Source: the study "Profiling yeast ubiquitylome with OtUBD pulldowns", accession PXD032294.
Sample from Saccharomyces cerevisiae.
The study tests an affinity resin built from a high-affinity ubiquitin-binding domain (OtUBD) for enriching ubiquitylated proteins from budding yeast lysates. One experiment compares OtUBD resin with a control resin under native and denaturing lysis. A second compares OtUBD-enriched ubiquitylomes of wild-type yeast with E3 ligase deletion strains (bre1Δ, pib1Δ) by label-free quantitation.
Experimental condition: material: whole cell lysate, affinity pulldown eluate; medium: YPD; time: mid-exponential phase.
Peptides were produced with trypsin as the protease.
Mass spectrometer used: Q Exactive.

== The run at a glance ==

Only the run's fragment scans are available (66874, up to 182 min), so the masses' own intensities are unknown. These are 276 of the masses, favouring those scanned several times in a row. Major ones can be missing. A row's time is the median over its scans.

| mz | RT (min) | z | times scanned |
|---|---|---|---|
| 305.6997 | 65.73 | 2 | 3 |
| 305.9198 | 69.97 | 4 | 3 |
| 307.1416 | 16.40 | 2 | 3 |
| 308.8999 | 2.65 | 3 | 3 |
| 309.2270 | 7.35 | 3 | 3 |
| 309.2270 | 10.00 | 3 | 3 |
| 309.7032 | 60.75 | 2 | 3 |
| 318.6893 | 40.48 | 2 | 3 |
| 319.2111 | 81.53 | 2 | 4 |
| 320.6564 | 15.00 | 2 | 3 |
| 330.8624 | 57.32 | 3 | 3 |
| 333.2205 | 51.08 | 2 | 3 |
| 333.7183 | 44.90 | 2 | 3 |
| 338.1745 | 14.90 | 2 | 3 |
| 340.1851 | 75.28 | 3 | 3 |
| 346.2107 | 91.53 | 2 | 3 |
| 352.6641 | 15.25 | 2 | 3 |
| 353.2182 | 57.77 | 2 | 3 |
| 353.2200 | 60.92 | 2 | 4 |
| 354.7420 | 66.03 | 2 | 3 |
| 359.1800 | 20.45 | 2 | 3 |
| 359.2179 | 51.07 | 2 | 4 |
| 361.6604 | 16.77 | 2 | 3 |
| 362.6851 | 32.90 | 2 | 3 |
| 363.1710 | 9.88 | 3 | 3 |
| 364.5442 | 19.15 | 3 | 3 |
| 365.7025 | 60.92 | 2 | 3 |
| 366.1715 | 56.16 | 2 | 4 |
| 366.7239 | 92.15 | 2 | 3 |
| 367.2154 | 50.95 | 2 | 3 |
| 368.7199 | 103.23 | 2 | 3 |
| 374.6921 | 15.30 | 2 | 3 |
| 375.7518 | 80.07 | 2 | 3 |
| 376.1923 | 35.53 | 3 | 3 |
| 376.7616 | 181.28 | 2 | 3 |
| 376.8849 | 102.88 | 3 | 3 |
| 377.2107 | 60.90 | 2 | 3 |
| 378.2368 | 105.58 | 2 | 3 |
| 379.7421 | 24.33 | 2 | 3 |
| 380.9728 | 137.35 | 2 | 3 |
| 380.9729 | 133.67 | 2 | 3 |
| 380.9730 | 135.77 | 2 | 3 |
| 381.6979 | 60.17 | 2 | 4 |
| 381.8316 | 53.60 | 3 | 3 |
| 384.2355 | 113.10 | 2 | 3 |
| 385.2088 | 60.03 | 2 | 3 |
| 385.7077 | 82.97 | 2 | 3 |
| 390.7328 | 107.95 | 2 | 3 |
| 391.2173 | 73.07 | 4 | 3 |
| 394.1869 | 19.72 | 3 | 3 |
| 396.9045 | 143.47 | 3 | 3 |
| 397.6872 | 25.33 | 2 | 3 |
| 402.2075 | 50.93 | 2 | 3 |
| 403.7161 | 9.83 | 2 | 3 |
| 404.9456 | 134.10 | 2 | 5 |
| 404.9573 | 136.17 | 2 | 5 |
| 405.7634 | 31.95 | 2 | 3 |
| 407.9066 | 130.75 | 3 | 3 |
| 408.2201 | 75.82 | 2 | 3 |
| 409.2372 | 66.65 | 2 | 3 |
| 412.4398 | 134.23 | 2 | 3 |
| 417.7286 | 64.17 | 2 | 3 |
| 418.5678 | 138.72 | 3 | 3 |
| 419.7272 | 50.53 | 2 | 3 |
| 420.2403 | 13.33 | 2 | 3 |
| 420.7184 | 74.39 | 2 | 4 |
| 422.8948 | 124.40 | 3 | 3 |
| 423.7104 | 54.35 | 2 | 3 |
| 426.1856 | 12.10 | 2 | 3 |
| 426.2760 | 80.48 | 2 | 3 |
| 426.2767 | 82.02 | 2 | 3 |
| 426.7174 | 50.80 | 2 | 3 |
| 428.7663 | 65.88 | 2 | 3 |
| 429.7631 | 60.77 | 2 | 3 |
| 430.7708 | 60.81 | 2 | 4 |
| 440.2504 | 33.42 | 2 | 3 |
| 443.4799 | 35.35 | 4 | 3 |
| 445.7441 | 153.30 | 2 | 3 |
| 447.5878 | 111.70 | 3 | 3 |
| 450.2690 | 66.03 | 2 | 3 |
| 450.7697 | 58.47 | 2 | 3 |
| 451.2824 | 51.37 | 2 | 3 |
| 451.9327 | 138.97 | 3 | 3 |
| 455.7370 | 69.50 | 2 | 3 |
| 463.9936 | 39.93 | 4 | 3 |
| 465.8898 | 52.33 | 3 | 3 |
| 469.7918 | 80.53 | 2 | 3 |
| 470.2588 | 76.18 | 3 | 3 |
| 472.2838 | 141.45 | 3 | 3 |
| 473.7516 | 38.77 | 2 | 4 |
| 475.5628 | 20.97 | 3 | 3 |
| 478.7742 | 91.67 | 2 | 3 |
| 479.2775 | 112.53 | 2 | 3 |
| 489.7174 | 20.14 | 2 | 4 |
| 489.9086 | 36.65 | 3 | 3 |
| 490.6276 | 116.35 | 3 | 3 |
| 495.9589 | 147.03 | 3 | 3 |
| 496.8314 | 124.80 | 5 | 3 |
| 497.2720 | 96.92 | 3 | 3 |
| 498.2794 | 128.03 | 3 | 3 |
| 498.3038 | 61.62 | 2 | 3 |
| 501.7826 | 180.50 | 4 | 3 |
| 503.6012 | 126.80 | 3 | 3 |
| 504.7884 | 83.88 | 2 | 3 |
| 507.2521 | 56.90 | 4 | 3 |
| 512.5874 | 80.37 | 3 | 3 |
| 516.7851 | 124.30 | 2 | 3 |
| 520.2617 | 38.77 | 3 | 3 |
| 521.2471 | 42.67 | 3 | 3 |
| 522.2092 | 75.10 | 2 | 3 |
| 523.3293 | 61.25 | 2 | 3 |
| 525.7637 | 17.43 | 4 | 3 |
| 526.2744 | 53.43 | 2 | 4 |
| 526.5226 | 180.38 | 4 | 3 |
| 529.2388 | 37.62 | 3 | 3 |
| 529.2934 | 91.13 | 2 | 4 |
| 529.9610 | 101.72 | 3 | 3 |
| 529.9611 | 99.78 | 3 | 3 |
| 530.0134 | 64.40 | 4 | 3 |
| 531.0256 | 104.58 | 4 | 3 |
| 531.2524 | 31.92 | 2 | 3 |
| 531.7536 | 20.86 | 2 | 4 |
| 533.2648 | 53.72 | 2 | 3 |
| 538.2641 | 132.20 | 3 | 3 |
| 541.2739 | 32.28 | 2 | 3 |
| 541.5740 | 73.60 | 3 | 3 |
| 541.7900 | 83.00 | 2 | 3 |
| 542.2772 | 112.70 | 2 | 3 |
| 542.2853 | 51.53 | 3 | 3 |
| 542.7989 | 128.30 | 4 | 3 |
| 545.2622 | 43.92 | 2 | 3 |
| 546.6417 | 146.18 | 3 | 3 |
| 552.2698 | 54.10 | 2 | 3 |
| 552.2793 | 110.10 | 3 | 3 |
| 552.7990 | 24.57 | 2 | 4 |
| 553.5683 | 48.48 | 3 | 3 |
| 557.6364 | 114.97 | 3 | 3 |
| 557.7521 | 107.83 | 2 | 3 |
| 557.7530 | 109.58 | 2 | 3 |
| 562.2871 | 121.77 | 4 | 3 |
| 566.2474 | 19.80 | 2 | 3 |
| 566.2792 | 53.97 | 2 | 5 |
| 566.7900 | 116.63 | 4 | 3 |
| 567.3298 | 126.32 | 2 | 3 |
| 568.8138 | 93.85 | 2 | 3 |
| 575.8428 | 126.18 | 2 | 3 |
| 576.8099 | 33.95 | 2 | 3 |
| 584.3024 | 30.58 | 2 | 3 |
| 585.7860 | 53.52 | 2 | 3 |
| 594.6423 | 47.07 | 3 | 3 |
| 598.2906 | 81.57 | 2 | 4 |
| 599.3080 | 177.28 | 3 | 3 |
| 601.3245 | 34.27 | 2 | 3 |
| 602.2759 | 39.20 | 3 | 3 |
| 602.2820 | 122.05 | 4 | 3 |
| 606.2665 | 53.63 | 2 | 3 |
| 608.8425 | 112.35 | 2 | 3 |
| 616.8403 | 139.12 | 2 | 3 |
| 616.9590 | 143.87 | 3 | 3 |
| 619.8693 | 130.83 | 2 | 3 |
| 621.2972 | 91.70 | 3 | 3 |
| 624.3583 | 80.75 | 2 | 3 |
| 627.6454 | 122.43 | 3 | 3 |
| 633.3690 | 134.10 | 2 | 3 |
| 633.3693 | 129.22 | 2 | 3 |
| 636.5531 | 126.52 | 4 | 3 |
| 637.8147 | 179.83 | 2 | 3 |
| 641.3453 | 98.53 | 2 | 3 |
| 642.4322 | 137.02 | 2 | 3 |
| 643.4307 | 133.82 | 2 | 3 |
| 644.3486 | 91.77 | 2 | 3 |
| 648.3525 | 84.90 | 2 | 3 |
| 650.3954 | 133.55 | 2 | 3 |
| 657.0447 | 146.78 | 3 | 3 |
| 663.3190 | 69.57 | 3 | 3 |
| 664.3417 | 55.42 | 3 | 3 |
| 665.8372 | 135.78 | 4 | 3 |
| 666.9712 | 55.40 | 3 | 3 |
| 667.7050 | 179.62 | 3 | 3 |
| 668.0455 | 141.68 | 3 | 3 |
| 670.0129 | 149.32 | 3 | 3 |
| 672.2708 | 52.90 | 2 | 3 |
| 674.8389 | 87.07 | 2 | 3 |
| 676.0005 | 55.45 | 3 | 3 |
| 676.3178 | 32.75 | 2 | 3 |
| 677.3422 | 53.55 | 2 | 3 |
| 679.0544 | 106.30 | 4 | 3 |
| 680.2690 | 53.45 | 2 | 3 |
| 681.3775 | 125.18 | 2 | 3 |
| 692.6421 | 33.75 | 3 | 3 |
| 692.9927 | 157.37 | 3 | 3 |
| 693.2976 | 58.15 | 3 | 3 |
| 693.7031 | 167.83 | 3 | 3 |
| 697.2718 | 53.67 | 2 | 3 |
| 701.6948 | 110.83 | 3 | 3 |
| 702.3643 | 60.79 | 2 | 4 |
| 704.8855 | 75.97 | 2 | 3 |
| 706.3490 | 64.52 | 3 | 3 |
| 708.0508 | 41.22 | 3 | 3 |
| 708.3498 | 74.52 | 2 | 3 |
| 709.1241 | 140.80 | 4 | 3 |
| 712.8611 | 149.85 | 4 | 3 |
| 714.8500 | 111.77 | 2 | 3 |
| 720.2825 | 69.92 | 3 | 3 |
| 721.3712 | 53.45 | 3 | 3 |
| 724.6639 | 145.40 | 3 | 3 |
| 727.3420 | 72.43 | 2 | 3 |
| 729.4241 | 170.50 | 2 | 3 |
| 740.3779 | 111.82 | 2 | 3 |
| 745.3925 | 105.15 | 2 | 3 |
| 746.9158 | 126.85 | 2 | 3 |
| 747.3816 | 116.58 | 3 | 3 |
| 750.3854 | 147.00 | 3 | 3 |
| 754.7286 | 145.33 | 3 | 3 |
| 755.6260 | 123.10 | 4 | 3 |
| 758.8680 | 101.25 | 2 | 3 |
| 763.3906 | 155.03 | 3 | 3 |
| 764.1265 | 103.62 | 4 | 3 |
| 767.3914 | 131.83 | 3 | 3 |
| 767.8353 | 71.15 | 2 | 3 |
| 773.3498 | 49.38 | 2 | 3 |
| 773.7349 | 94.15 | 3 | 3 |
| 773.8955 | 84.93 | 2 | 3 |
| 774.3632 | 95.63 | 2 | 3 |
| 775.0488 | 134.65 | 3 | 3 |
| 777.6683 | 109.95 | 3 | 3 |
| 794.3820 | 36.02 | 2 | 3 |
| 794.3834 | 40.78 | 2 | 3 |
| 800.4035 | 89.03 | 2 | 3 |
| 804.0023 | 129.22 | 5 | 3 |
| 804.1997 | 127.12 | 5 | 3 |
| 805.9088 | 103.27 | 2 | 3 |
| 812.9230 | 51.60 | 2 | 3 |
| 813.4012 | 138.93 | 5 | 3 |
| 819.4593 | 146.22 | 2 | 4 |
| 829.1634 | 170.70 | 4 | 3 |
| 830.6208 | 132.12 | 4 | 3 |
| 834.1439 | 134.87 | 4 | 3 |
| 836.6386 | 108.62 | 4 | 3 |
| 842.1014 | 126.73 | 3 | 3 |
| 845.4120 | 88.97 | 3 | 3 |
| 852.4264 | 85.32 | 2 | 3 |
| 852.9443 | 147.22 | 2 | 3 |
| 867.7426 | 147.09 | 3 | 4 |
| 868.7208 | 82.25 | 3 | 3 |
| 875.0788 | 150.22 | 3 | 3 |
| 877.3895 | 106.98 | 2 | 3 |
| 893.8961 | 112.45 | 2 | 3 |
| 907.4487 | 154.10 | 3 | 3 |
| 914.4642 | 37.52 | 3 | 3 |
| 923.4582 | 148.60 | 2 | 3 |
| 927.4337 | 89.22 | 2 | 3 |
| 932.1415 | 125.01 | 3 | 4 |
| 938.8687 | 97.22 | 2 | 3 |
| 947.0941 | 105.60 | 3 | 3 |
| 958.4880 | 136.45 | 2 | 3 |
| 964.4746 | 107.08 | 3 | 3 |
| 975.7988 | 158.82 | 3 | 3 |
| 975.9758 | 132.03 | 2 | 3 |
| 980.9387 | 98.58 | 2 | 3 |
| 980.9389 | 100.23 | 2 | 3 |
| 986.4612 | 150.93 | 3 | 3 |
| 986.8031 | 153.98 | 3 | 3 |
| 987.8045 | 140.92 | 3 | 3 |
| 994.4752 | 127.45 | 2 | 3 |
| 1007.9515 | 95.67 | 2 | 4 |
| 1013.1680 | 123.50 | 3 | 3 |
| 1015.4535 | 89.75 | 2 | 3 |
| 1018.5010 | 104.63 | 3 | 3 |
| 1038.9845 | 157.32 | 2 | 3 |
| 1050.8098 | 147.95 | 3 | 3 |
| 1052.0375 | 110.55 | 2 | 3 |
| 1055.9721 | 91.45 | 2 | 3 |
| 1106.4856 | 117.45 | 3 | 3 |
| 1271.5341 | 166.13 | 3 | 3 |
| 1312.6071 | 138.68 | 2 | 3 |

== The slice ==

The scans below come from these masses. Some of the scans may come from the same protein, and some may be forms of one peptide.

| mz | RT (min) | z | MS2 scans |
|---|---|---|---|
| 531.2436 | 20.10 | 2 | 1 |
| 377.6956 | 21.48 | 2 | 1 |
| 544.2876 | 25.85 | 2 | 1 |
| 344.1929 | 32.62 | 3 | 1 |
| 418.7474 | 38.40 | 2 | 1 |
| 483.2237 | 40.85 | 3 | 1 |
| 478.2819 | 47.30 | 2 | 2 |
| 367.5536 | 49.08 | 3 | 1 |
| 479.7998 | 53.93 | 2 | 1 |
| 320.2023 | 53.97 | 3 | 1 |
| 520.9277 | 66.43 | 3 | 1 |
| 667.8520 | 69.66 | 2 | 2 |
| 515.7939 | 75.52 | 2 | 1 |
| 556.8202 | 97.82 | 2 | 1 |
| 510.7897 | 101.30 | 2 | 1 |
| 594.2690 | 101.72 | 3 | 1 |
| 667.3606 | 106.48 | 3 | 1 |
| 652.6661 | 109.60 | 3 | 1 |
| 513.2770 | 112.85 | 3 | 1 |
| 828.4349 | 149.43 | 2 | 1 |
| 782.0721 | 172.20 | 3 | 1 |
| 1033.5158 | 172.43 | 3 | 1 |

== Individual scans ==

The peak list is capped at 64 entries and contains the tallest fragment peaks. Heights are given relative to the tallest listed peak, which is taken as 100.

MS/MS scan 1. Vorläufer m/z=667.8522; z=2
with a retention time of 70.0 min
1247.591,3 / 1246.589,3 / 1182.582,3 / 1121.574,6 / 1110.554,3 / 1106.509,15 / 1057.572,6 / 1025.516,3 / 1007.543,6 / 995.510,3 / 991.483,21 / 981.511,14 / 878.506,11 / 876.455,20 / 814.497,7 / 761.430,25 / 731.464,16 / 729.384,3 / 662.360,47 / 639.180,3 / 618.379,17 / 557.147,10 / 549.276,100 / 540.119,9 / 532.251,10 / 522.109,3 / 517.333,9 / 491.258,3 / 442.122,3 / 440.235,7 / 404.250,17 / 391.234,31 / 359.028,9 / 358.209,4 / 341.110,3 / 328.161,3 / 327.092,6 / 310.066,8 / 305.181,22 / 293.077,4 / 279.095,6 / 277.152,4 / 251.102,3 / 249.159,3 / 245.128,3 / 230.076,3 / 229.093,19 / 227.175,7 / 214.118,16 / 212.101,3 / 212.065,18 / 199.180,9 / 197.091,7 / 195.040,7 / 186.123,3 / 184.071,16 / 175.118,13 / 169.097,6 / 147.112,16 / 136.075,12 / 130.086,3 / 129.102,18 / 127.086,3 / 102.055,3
Hits: {"VNNEM(ox)LTIVSAK": "firm, 99%"}
Marked peaks: 102.055 (immonium E); 129.102 (y1-18); 130.086 (y1-17); 147.112 (y1); 186.123 (a2); 197.091 (b2-17); 214.118 (b2); 305.181 (y3); 328.161 (b3); 404.250 (y4); 517.333 (y5); 618.379 (y6); 731.464 (y7); 814.497 (y8-64); 878.506 (y8); 1007.543 (y9)

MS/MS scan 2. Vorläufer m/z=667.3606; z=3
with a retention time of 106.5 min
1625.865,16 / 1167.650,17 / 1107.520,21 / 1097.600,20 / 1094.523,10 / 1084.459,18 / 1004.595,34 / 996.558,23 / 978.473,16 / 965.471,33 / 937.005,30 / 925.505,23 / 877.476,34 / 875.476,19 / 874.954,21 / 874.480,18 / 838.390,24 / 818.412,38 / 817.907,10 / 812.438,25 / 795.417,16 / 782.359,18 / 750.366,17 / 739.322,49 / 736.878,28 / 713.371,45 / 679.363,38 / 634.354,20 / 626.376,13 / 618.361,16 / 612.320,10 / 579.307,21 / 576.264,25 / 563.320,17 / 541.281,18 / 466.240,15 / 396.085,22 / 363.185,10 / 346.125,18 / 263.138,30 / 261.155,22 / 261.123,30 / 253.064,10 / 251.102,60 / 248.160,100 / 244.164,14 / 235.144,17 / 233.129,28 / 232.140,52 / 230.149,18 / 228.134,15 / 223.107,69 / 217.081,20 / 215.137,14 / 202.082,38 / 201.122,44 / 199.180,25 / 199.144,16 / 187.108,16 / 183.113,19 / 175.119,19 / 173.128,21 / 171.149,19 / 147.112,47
Hits: {"VSGGIASSGSVTALVTAAGTHR selected as M+1": "good, 90%"}
Marked peaks: 175.119 (y1); 187.108 (b2); 541.281 (y5); 612.320 (y6); 713.371 (y7); 795.417 (y8-17); 812.438 (y8); 996.558 (y10); 1097.600 (y11)

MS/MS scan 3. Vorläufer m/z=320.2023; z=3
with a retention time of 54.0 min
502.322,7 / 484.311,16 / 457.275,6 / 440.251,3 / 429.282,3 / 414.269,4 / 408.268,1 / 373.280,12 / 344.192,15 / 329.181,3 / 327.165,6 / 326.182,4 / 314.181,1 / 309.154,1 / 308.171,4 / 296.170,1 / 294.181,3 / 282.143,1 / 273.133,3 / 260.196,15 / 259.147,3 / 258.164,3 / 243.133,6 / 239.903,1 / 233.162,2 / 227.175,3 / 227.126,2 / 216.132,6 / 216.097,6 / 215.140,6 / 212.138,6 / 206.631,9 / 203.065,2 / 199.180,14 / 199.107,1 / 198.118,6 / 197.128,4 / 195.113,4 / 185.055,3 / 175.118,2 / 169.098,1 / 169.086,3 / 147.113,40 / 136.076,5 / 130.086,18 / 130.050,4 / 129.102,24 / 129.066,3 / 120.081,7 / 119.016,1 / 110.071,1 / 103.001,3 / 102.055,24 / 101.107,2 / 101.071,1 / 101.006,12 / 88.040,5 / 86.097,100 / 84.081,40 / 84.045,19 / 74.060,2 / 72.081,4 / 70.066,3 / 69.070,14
Hits: {"KSQIELIK": "firm, 99%"}
Marked peaks: 74.060 (y1^2); 84.045 (immonium E-18); 84.081 (immonium K-17); 86.097 (immonium L/I); 101.071 (immonium Q); 101.107 (a1); 102.055 (immonium E); 129.102 (y1-18); 130.086 (y1-17); 147.113 (y1); 199.107 (b2-17); 199.180 (internal LI-28); 215.140 (internal IE-28); 216.097 (internal SQ); 216.132 (b2); 227.175 (internal LI); 243.133 (internal IE); 260.196 (y2); 326.182 (b3-18); 327.165 (b3-17); 329.181 (internal SQI); 344.192 (b3); 373.280 (y3); 429.282 (a4); 440.251 (b4-17); 457.275 (b4); 484.311 (y4-18); 502.322 (y4)

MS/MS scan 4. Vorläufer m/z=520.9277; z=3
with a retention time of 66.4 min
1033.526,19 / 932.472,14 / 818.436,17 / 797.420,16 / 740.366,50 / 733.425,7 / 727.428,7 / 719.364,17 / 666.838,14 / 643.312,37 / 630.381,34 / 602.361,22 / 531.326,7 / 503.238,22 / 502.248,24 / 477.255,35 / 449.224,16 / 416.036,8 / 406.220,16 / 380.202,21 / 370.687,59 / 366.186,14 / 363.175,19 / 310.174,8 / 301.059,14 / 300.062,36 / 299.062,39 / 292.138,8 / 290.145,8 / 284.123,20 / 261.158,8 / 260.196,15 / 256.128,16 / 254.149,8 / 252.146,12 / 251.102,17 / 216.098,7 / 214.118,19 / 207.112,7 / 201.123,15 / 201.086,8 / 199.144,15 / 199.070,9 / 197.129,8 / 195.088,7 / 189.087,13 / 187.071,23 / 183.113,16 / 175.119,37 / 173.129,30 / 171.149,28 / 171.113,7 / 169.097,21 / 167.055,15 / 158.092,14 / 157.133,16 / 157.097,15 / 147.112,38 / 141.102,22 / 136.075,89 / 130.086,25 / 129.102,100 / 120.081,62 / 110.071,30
Hits: {"MPADLTNSEALKDR": "good, 90%"}
Marked peaks: 158.092 (y1-17); 175.119 (y1); 290.145 (y2); 531.326 (y4); 602.361 (y5); 666.838 (y12^2); 818.436 (y7); 932.472 (y8); 1033.526 (y9)

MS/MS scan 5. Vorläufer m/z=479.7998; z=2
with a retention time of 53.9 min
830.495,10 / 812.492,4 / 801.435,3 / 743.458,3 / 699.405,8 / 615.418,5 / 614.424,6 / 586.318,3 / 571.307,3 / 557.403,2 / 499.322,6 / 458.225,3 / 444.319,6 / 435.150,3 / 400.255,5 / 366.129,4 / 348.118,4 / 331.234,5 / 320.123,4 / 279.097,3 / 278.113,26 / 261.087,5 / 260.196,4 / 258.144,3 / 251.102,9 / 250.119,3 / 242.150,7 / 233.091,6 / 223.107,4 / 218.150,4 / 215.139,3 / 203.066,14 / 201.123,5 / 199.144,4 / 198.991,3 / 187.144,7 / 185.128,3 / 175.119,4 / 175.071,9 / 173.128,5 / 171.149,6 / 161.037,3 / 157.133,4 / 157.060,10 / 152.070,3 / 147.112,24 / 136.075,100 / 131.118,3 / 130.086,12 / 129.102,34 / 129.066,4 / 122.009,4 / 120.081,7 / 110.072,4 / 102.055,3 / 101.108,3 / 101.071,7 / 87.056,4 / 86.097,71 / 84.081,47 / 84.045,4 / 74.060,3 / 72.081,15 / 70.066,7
Hits: {"KSQIELIK": "good, 95%"}
Marked peaks: 84.045 (immonium E-18); 84.081 (immonium K-17); 86.097 (immonium L/I); 101.071 (immonium Q); 101.108 (a1); 102.055 (immonium E); 129.102 (y1-18); 130.086 (y1-17); 147.112 (y1); 260.196 (y2); 458.225 (internal SQIE); 586.318 (b5); 615.418 (y5); 699.405 (b6); 743.458 (y6); 812.492 (b7); 830.495 (y7)

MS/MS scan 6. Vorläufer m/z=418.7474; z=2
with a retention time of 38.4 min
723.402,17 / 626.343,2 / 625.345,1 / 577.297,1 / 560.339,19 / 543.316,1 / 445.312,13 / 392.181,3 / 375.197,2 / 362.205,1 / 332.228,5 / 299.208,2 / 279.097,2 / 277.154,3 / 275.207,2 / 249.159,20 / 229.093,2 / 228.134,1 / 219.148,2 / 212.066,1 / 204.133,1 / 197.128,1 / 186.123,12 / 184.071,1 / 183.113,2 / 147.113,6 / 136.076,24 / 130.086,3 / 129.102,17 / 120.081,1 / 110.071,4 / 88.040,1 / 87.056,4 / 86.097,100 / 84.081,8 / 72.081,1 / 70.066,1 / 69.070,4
Hits: {"IYDLGKK": "firm, 99%"}
Marked peaks: 84.081 (immonium K-17); 86.097 (immonium L/I); 88.040 (immonium D); 129.102 (y1-18); 130.086 (y1-17); 136.076 (immonium Y); 147.113 (y1); 186.123 (internal GK); 249.159 (a2); 275.207 (y2); 277.154 (b2); 279.097 (internal YD); 299.208 (internal LGK); 332.228 (y3); 362.205 (y6^2); 392.181 (b3); 445.312 (y4); 543.316 (y5-17); 560.339 (y5); 723.402 (y6)

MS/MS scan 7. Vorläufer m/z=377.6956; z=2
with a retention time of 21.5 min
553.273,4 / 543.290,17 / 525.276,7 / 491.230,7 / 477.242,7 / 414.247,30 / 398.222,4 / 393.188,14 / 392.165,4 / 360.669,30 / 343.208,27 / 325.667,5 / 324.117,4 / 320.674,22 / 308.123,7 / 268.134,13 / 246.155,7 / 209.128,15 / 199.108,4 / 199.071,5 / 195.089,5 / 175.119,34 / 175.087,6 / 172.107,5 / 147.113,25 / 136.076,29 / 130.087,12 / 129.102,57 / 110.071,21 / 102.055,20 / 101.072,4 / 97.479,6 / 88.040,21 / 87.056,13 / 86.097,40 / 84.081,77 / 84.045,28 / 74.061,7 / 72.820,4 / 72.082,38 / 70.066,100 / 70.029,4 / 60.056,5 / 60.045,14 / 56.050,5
Hits: {"NPEAPAR": "firm, 99%"}
Marked peaks: 70.066 (immonium P); 84.045 (immonium E-18); 87.056 (a1); 102.055 (immonium E); 175.119 (y1); 246.155 (y2); 320.674 (y6^2); 324.117 (b3-17); 343.208 (y3); 414.247 (y4); 491.230 (b5-18); 525.276 (y5-18); 543.290 (y5)

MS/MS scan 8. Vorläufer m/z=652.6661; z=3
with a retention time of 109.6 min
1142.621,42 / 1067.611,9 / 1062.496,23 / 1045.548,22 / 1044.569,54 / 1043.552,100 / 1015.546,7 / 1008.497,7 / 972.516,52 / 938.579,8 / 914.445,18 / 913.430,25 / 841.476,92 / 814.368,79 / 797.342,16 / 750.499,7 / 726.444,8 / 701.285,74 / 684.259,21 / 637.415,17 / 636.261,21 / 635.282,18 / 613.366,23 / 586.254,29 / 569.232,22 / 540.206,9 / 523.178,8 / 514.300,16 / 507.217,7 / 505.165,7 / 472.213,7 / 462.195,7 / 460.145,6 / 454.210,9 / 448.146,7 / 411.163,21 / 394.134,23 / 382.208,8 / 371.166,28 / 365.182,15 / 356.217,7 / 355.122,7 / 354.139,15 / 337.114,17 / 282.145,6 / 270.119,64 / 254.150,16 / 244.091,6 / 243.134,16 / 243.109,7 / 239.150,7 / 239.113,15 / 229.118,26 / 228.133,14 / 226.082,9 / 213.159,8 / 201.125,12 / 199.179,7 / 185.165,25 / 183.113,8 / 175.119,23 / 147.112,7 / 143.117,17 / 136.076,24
Hits: {"KGTVQVLDMAVIDNTTHN": "firm, 99%"}
Marked peaks: 183.113 (internal TV-18); 185.165 (internal VL-28); 201.125 (internal TV); 213.159 (internal VL); 228.133 (internal VQ); 229.118 (internal LD); 239.113 (internal TH); 270.119 (y2); 354.139 (y3-17); 371.166 (y3); 472.213 (y4); 514.300 (b5); 569.232 (y5-17); 586.254 (y5); 613.366 (b6); 684.259 (y6-17); 701.285 (y6); 726.444 (b7); 797.342 (y7-17); 814.368 (y7); 841.476 (b8); 913.430 (y8); 914.445 (y17^2); 972.516 (b9); 1043.552 (b10); 1142.621 (b11)

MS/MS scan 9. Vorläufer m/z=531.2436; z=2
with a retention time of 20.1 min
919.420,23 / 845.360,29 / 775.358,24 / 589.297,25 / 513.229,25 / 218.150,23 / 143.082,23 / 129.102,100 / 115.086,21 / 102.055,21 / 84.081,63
Hits: {"AAGSGESTPER": "good, 90%"}
Marked peaks: 102.055 (immonium E); 115.086 (a2); 143.082 (b2); 589.297 (y5); 775.358 (y7); 845.360 (y8-17); 919.420 (y9)

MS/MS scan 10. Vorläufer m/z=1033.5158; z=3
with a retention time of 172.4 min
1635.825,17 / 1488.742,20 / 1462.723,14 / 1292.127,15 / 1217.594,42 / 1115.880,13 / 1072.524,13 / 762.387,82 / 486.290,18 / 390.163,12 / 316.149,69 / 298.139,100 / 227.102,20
Hits: {"DSIISPEYLSDEIFSAINNNLPHAYFK selected as M+1": "tentative, 60%", "something else": "tentative, 40%"}
Marked peaks: 227.102 (internal PE); 298.139 (b3-18); 316.149 (b3); 390.163 (internal PEY); 762.387 (y6); 1217.594 (y10); 1462.723 (b13); 1488.742 (y13); 1635.825 (y14)

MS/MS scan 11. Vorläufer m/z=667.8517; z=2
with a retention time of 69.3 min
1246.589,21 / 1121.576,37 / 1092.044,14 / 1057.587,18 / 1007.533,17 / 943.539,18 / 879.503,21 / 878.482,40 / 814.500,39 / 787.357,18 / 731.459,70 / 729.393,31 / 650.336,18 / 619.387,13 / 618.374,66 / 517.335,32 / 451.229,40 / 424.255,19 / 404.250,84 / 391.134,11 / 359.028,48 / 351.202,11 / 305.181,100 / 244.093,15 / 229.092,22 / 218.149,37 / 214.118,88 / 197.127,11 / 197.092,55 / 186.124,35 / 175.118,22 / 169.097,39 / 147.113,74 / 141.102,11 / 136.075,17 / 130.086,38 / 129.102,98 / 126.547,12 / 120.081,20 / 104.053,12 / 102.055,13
Same precursor as scan 1. Recurring here: scan 1's b2, y1, y3, y4, y5, y6, y7 and y9.
Hits: {"VNNEM(ox)LTIVSAK": "firm, 99%"}
Marked peaks: 102.055 (immonium E); 104.053 (immonium M); 129.102 (y1-18); 130.086 (y1-17); 147.113 (y1); 186.124 (a2); 197.092 (b2-17); 214.118 (b2); 218.149 (y2); 229.092 (internal NN); 244.093 (internal NE); 305.181 (y3); 404.250 (y4); 517.335 (y5); 618.374 (y6); 731.459 (y7); 814.500 (y8-64); 943.539 (y9-64); 1007.533 (y9); 1057.587 (y10-64); 1121.576 (y10)

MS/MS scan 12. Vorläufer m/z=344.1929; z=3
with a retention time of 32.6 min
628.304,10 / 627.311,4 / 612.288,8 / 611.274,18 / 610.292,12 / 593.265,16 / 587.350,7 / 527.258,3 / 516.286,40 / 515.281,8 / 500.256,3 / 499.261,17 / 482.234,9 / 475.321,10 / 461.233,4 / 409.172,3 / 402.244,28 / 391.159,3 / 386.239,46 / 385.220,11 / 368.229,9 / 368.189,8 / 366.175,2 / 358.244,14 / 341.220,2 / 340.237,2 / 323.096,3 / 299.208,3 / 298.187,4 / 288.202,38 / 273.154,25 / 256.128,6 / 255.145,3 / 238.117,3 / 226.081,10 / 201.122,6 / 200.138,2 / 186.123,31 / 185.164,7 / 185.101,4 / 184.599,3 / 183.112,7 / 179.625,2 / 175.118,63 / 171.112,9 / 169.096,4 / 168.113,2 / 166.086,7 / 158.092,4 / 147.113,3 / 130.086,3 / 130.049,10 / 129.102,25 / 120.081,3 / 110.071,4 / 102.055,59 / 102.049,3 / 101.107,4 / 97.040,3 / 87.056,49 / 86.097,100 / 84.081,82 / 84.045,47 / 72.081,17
Hits: {"KGSLENNIR": "firm, 99%"}
Marked peaks: 84.045 (immonium E-18); 84.081 (immonium K-17); 86.097 (immonium L/I); 87.056 (immonium N); 101.107 (a1); 102.055 (immonium E); 158.092 (y1-17); 168.113 (b2-18); 169.096 (b2-17); 175.118 (y1); 183.112 (internal SL-18); 186.123 (b2); 201.122 (internal SL); 255.145 (b3-18); 256.128 (b3-17); 273.154 (b3); 288.202 (y2); 358.244 (a4); 368.229 (b4-18); 385.220 (y3-17); 386.239 (b4); 402.244 (y3); 499.261 (y4-17); 515.281 (b5); 516.286 (y4); 628.304 (y5-17)

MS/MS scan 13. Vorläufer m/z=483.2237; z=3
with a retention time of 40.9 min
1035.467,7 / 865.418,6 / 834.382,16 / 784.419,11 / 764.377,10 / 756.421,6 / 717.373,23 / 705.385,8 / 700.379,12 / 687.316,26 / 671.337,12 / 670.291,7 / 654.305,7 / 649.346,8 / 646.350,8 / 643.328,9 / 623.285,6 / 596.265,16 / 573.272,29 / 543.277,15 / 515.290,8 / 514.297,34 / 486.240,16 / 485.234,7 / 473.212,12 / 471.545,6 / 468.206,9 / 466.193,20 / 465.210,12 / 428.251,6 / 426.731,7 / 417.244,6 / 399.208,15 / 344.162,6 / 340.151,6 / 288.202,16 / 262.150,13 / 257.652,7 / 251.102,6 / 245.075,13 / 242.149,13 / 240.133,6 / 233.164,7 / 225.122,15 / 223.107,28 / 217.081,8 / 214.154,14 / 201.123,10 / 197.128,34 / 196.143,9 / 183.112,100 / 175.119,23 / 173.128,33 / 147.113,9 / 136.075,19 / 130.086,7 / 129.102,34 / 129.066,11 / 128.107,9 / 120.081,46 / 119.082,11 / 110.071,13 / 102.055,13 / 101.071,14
Hits: {"QLDEQFNSSHSR": "firm, 99%"}
Marked peaks: 101.071 (a1); 102.055 (immonium E); 110.071 (immonium H); 120.081 (immonium F); 175.119 (y1); 214.154 (a2); 225.122 (b2-17); 242.149 (b2); 262.150 (y2); 340.151 (b3-17); 344.162 (y6^2); 399.208 (y3); 468.206 (b4-18); 473.212 (y8-17^2); 486.240 (y4); 573.272 (y5); 596.265 (b5-18); 670.291 (y6-17); 687.316 (y6); 834.382 (y7)

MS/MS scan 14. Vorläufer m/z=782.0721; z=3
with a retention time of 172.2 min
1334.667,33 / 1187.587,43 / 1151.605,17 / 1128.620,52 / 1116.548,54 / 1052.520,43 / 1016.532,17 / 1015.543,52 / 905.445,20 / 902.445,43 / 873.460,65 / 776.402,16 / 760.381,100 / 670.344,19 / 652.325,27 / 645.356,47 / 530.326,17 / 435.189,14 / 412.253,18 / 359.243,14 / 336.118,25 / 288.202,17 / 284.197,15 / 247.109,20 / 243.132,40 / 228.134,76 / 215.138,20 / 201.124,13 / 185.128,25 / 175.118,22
Hits: {"ELIENAIQVFADQIDDIELR": "firm, 99%"}
Marked peaks: 175.118 (y1); 185.128 (internal AI); 215.138 (a2); 228.134 (internal QV); 243.132 (b2); 288.202 (y2); 412.253 (internal AIQV); 530.326 (y4); 645.356 (y5); 652.325 (b6-18); 670.344 (b6); 760.381 (y6); 776.402 (p-17^3); 873.460 (y7); 1116.548 (y9); 1187.587 (y10); 1334.667 (y11)

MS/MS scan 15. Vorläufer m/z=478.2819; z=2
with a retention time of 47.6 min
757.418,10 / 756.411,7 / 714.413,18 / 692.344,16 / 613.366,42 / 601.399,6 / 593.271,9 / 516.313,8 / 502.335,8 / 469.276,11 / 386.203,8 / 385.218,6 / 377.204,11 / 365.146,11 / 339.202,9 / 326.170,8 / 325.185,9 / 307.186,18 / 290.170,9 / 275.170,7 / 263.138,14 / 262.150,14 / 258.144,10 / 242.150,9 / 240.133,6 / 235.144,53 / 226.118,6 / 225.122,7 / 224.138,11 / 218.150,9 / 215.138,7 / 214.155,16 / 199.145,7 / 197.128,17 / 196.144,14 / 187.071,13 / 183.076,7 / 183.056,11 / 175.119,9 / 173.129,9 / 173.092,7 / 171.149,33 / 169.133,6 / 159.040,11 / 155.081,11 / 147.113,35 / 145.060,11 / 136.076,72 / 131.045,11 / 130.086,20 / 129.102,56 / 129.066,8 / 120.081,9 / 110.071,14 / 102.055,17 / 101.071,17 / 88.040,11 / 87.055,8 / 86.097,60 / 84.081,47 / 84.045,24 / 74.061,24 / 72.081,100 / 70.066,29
Hits: {"QLTPLQQK": "firm, 99%"}
Marked peaks: 70.066 (immonium P); 74.061 (immonium T); 84.045 (immonium Q-17); 84.081 (immonium K-17); 86.097 (immonium L/I); 101.071 (a1); 129.102 (y1-18); 130.086 (y1-17); 147.113 (y1); 214.155 (a2); 224.138 (b2-18); 225.122 (b2-17); 242.150 (b2); 258.144 (y2-17); 275.170 (y2); 307.186 (y5^2); 325.185 (b3-18); 326.170 (b3-17); 339.202 (internal PLQ); 385.218 (y3-18); 386.203 (y3-17); 469.276 (p-18^2); 516.313 (y4); 613.366 (y5); 714.413 (y6)

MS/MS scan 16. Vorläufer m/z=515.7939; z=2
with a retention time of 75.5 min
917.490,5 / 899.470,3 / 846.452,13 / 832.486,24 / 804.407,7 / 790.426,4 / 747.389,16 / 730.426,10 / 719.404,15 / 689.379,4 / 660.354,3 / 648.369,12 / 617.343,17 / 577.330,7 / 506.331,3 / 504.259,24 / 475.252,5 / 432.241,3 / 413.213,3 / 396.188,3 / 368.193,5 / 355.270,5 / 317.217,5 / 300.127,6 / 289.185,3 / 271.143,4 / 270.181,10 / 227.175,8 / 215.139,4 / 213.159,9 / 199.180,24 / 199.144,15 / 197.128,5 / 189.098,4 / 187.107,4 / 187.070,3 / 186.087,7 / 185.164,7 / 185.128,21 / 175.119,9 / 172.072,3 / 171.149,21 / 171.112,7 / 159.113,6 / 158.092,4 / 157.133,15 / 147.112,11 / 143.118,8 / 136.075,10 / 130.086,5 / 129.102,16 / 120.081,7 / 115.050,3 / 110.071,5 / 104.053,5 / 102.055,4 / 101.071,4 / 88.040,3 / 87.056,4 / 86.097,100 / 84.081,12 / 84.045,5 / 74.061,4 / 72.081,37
Hits: {"LAVSEVDGIK": "firm, 99%"}
Marked peaks: 72.081 (immonium V); 84.045 (immonium E-18); 84.081 (immonium K-17); 86.097 (immonium L/I); 88.040 (immonium D); 102.055 (immonium E); 129.102 (y1-18); 130.086 (y1-17); 147.112 (y1); 157.133 (a2); 185.128 (b2); 317.217 (y3); 432.241 (y4); 660.354 (y6); 747.389 (y7); 846.452 (y8); 899.470 (y9-18); 917.490 (y9)

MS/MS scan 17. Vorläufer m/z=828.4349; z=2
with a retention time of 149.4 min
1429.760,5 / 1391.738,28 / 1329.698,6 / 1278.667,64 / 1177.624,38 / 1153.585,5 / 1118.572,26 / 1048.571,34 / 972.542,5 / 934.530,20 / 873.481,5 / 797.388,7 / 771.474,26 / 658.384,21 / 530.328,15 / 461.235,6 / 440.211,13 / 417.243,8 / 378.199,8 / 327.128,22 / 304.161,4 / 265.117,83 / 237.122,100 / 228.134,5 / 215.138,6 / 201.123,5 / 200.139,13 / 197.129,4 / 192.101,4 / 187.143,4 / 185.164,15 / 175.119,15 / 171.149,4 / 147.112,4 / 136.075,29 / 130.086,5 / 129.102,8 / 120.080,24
Hits: {"TYITENYLQLLER": "firm, 99%"}
Marked peaks: 136.075 (immonium Y); 175.119 (y1); 187.143 (internal IT-28); 197.129 (internal IT-18); 215.138 (internal IT); 237.122 (a2); 265.117 (b2); 304.161 (y2); 378.199 (b3); 417.243 (y3); 461.235 (b4-18); 530.328 (y4); 658.384 (y5); 771.474 (y6); 934.530 (y7); 1048.571 (y8); 1177.624 (y9); 1278.667 (y10); 1391.738 (y11)

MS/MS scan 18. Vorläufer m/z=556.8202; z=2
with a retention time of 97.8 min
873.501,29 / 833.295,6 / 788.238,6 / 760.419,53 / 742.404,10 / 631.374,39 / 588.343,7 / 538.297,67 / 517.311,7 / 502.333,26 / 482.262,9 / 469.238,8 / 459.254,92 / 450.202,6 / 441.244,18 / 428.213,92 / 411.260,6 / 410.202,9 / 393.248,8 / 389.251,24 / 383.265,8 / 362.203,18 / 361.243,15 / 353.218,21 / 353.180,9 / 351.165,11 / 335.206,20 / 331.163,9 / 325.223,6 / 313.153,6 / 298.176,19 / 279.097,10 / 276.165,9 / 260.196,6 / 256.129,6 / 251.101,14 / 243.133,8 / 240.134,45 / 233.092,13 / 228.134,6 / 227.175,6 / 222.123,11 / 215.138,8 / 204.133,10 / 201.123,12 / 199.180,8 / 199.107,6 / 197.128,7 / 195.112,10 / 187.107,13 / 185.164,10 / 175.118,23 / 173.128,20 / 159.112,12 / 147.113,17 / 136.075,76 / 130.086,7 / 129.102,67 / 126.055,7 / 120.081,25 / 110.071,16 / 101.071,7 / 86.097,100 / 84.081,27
Hits: {"(pyro)-QKIEEILTR": "firm, 99%"}
Marked peaks: 84.081 (immonium K-17); 86.097 (immonium L/I); 101.071 (immonium Q); 175.118 (y1); 222.123 (b2-18); 240.134 (b2); 276.165 (y2); 325.223 (a3); 335.206 (b3-18); 353.218 (b3); 389.251 (y3); 482.262 (b4); 502.333 (y4); 631.374 (y5); 742.404 (y6-18); 760.419 (y6); 873.501 (y7)

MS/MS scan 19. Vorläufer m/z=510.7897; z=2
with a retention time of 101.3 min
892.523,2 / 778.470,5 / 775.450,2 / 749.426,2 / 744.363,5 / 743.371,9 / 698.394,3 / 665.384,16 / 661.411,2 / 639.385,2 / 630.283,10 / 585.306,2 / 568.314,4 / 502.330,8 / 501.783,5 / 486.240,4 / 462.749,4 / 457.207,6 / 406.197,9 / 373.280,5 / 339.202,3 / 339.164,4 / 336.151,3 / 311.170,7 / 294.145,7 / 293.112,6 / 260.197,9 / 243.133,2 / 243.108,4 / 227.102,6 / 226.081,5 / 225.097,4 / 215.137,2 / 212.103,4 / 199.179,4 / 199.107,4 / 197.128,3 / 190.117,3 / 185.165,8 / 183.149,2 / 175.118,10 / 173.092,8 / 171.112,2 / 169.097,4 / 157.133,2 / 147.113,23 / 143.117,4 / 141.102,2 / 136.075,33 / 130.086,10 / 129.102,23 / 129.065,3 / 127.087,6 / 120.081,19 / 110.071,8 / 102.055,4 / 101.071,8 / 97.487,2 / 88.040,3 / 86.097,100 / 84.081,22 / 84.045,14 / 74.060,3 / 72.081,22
Hits: {"QNIYELIK": "firm, 99%"}
Marked peaks: 84.045 (immonium E-18); 84.081 (immonium K-17); 86.097 (immonium L/I); 101.071 (a1); 102.055 (immonium E); 129.102 (y1-18); 130.086 (y1-17); 136.075 (immonium Y); 147.113 (y1); 215.137 (internal EL-28); 225.097 (b2-18); 226.081 (b2-17); 243.108 (b2); 243.133 (internal EL); 260.197 (y2); 293.112 (internal YE); 339.164 (b3-17); 373.280 (y3); 406.197 (internal IYE); 501.783 (p-18^2); 630.283 (b5-18); 665.384 (y5); 743.371 (b6-18); 744.363 (b6-17); 778.470 (y6)

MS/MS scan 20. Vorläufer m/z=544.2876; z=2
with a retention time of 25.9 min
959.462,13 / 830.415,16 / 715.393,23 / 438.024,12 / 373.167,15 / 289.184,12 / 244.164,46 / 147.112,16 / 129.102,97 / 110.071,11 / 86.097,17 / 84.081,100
Hits: {"KEDPETVAAK": "firm, 99%"}
Marked peaks: 84.081 (immonium K-17); 129.102 (y1-18); 147.112 (y1); 289.184 (y3); 373.167 (b3); 715.393 (y7); 830.415 (y8); 959.462 (y9)

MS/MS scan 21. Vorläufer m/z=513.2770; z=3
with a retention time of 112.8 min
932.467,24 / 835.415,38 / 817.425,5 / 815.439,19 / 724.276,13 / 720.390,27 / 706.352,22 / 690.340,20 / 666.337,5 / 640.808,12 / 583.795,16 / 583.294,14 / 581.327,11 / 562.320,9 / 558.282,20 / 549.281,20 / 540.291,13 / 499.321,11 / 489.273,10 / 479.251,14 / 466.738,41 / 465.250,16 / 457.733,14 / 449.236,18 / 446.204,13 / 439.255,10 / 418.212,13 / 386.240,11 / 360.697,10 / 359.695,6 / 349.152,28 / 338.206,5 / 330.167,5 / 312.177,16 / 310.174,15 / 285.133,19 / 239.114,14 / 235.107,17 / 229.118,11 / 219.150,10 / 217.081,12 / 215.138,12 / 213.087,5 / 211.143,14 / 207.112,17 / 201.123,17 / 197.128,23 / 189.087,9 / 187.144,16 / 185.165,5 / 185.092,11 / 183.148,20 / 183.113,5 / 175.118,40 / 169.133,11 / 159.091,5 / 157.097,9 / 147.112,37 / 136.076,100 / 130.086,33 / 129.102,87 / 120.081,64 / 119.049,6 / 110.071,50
Hits: {"(pyro)-QLLFHTPHASLYK": "firm, 99%"}
Marked peaks: 110.071 (immonium H); 120.081 (immonium F); 129.102 (y1-18); 130.086 (y1-17); 136.076 (immonium Y); 147.112 (y1); 197.128 (a2); 207.112 (b2-18); 310.174 (y2); 338.206 (b3); 359.695 (y6^2); 479.251 (b8^2); 549.281 (b10-18^2); 558.282 (b10^2); 581.327 (y5); 706.352 (b6-17); 815.439 (y7)

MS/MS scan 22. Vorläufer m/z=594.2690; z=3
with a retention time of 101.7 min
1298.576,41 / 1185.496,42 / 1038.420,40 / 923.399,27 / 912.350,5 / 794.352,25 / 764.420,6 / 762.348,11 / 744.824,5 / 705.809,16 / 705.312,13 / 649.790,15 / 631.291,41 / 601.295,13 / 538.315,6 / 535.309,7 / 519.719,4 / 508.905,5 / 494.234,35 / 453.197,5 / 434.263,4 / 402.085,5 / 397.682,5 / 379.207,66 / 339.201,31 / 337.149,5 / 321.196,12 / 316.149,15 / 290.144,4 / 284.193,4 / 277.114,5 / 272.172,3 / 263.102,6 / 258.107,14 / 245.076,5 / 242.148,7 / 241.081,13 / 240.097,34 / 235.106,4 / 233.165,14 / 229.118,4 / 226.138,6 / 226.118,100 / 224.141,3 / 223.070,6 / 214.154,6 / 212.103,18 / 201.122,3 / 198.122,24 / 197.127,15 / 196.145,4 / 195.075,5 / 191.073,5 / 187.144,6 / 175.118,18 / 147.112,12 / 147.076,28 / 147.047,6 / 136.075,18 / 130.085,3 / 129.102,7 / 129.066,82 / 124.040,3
Hits: {"EQPQLFDEYHDGFR": "firm, 99%"}
Marked peaks: 136.075 (immonium Y); 175.118 (y1); 198.122 (internal QP-28); 214.154 (internal QL-28); 226.118 (internal QP); 235.106 (internal FD-28); 240.097 (b2-18); 241.081 (b2-17); 242.148 (internal QL); 245.076 (internal DE); 258.107 (b2); 263.102 (internal FD); 316.149 (y5^2); 337.149 (b3-18); 339.201 (internal PQL); 379.207 (y3); 397.682 (y6^2); 453.197 (y7-18^2); 494.234 (y4); 519.719 (y8^2); 601.295 (internal PQLFD); 631.291 (y5); 649.790 (y10^2); 705.312 (y11-17^2); 705.809 (y11-17^2 iso1); 762.348 (y12^2); 794.352 (y6); 923.399 (y7); 1038.420 (y8); 1185.496 (y9); 1298.576 (y10)

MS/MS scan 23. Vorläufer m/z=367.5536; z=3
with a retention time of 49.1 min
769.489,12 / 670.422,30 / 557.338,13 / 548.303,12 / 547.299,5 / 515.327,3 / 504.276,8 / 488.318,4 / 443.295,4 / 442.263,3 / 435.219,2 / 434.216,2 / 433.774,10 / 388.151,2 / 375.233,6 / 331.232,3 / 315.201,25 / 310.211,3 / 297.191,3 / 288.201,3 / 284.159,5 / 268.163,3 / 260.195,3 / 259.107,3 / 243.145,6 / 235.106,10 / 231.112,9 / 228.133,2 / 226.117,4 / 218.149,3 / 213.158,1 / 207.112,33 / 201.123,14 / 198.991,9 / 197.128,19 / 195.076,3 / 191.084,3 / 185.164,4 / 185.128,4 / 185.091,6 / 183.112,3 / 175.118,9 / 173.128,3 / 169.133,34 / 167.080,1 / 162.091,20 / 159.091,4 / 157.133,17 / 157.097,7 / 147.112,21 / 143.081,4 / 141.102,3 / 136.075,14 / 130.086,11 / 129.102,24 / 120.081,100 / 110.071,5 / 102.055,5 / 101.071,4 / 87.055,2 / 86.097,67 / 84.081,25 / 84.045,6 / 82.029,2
Hits: {"FSPVINKPAK": "firm, 99%"}
Marked peaks: 84.081 (immonium K-17); 86.097 (immonium L/I); 87.055 (immonium N); 120.081 (immonium F); 129.102 (y1-18); 130.086 (y1-17); 147.112 (y1); 157.097 (internal SP-28); 167.080 (internal SP-18); 169.133 (internal PV-28); 185.091 (internal SP); 185.164 (internal VI-28); 197.128 (internal PV); 201.123 (y2-17); 207.112 (a2); 213.158 (internal VI); 218.149 (y2); 228.133 (internal IN); 235.106 (b2); 243.145 (internal NK); 284.159 (internal SPV); 297.191 (y3-18); 310.211 (internal PVI); 315.201 (y3); 433.774 (y8^2); 443.295 (y4); 557.338 (y5); 670.422 (y6); 769.489 (y7)

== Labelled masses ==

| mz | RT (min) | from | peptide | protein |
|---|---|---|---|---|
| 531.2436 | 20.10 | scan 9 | AAGSGESTPER | CDC4 |
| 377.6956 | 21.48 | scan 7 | NPEAPAR | CUE5 |
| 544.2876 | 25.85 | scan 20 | KEDPETVAAK | SCY1 |
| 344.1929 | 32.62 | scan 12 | KGSLENNIR | RPL10 |
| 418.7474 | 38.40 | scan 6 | IYDLGKK | RPL10 |
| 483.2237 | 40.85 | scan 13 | QLDEQFNSSHSR | CUE5 |
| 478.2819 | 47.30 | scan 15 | QLTPLQQK | RRP8 |
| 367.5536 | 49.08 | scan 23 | FSPVINKPAK | SDO1 |
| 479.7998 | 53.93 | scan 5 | KSQIELIK | TMA20 |
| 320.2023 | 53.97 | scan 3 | KSQIELIK | TMA20 |
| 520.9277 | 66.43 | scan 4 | MPADLTNSEALKDR | SHE4 |
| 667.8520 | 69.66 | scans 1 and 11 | VNNEM(ox)LTIVSAK | SDO1 |
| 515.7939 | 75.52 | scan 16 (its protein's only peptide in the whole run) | LAVSEVDGIK | TFC4 (rests on one peptide) |
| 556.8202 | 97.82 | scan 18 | (pyro)-QKIEEILTR | SHE4 |
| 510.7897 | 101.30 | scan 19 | QNIYELIK | DCP1 |
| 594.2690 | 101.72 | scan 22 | EQPQLFDEYHDGFR | RRP8 |
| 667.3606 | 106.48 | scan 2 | VSGGIASSGSVTALVTAAGTHR selected as M+1 | CDC4 |
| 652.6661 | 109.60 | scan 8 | KGTVQVLDMAVIDNTTHN | SDO1 |
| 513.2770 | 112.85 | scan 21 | (pyro)-QLLFHTPHASLYK | DCP1 |
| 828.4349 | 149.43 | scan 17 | TYITENYLQLLER | SHE4 |
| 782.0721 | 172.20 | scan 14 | ELIENAIQVFADQIDDIELR | SHE4 |
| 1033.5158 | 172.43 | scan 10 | DSIISPEYLSDEIFSAINNNLPHAYFK selected as M+1 (uncertain) | CDC4, if the peptide is right |

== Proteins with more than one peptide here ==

- Scans 1, 8, 11 and 23: 3 peptides of Ribosome maturation protein SDO1 (SDO1, Q07953). These scans cover residues 107-118, 142-151 and 233-250 of its 250 residues.
- Scans 2 and 9: 2 peptides of Cell division control protein 4 (CDC4, P07834). These scans cover residues 22-43 and 68-78 of its 779 residues. Scan 10 may belong here too.
- Scans 4, 14, 17 and 18: 4 peptides of SWI5-dependent HO expression protein 4 (SHE4, P51534). These scans cover residues 55-77, 286-298 and 708-727 of its 789 residues.
- Scans 6 and 12: 2 peptides of Large ribosomal subunit protein uL16 (RPL10, P41805). These scans cover residues 33-39 and 203-211 of its 221 residues.
- Scans 7 and 13: 2 peptides of Ubiquitin-binding protein CUE5 (CUE5, Q08412). These scans cover residues 157-163 and 178-189 of its 411 residues.
- Scans 15 and 22: 2 peptides of 25S rRNA (adenine(645)-N(1))-methyltransferase (RRP8, P38961). These scans cover residues 109-116 and 147-160 of its 392 residues.
- Scans 19 and 21: 2 peptides of mRNA-decapping enzyme subunit 1 (DCP1, Q12517). These scans cover residues 36-48 and 212-219 of its 231 residues.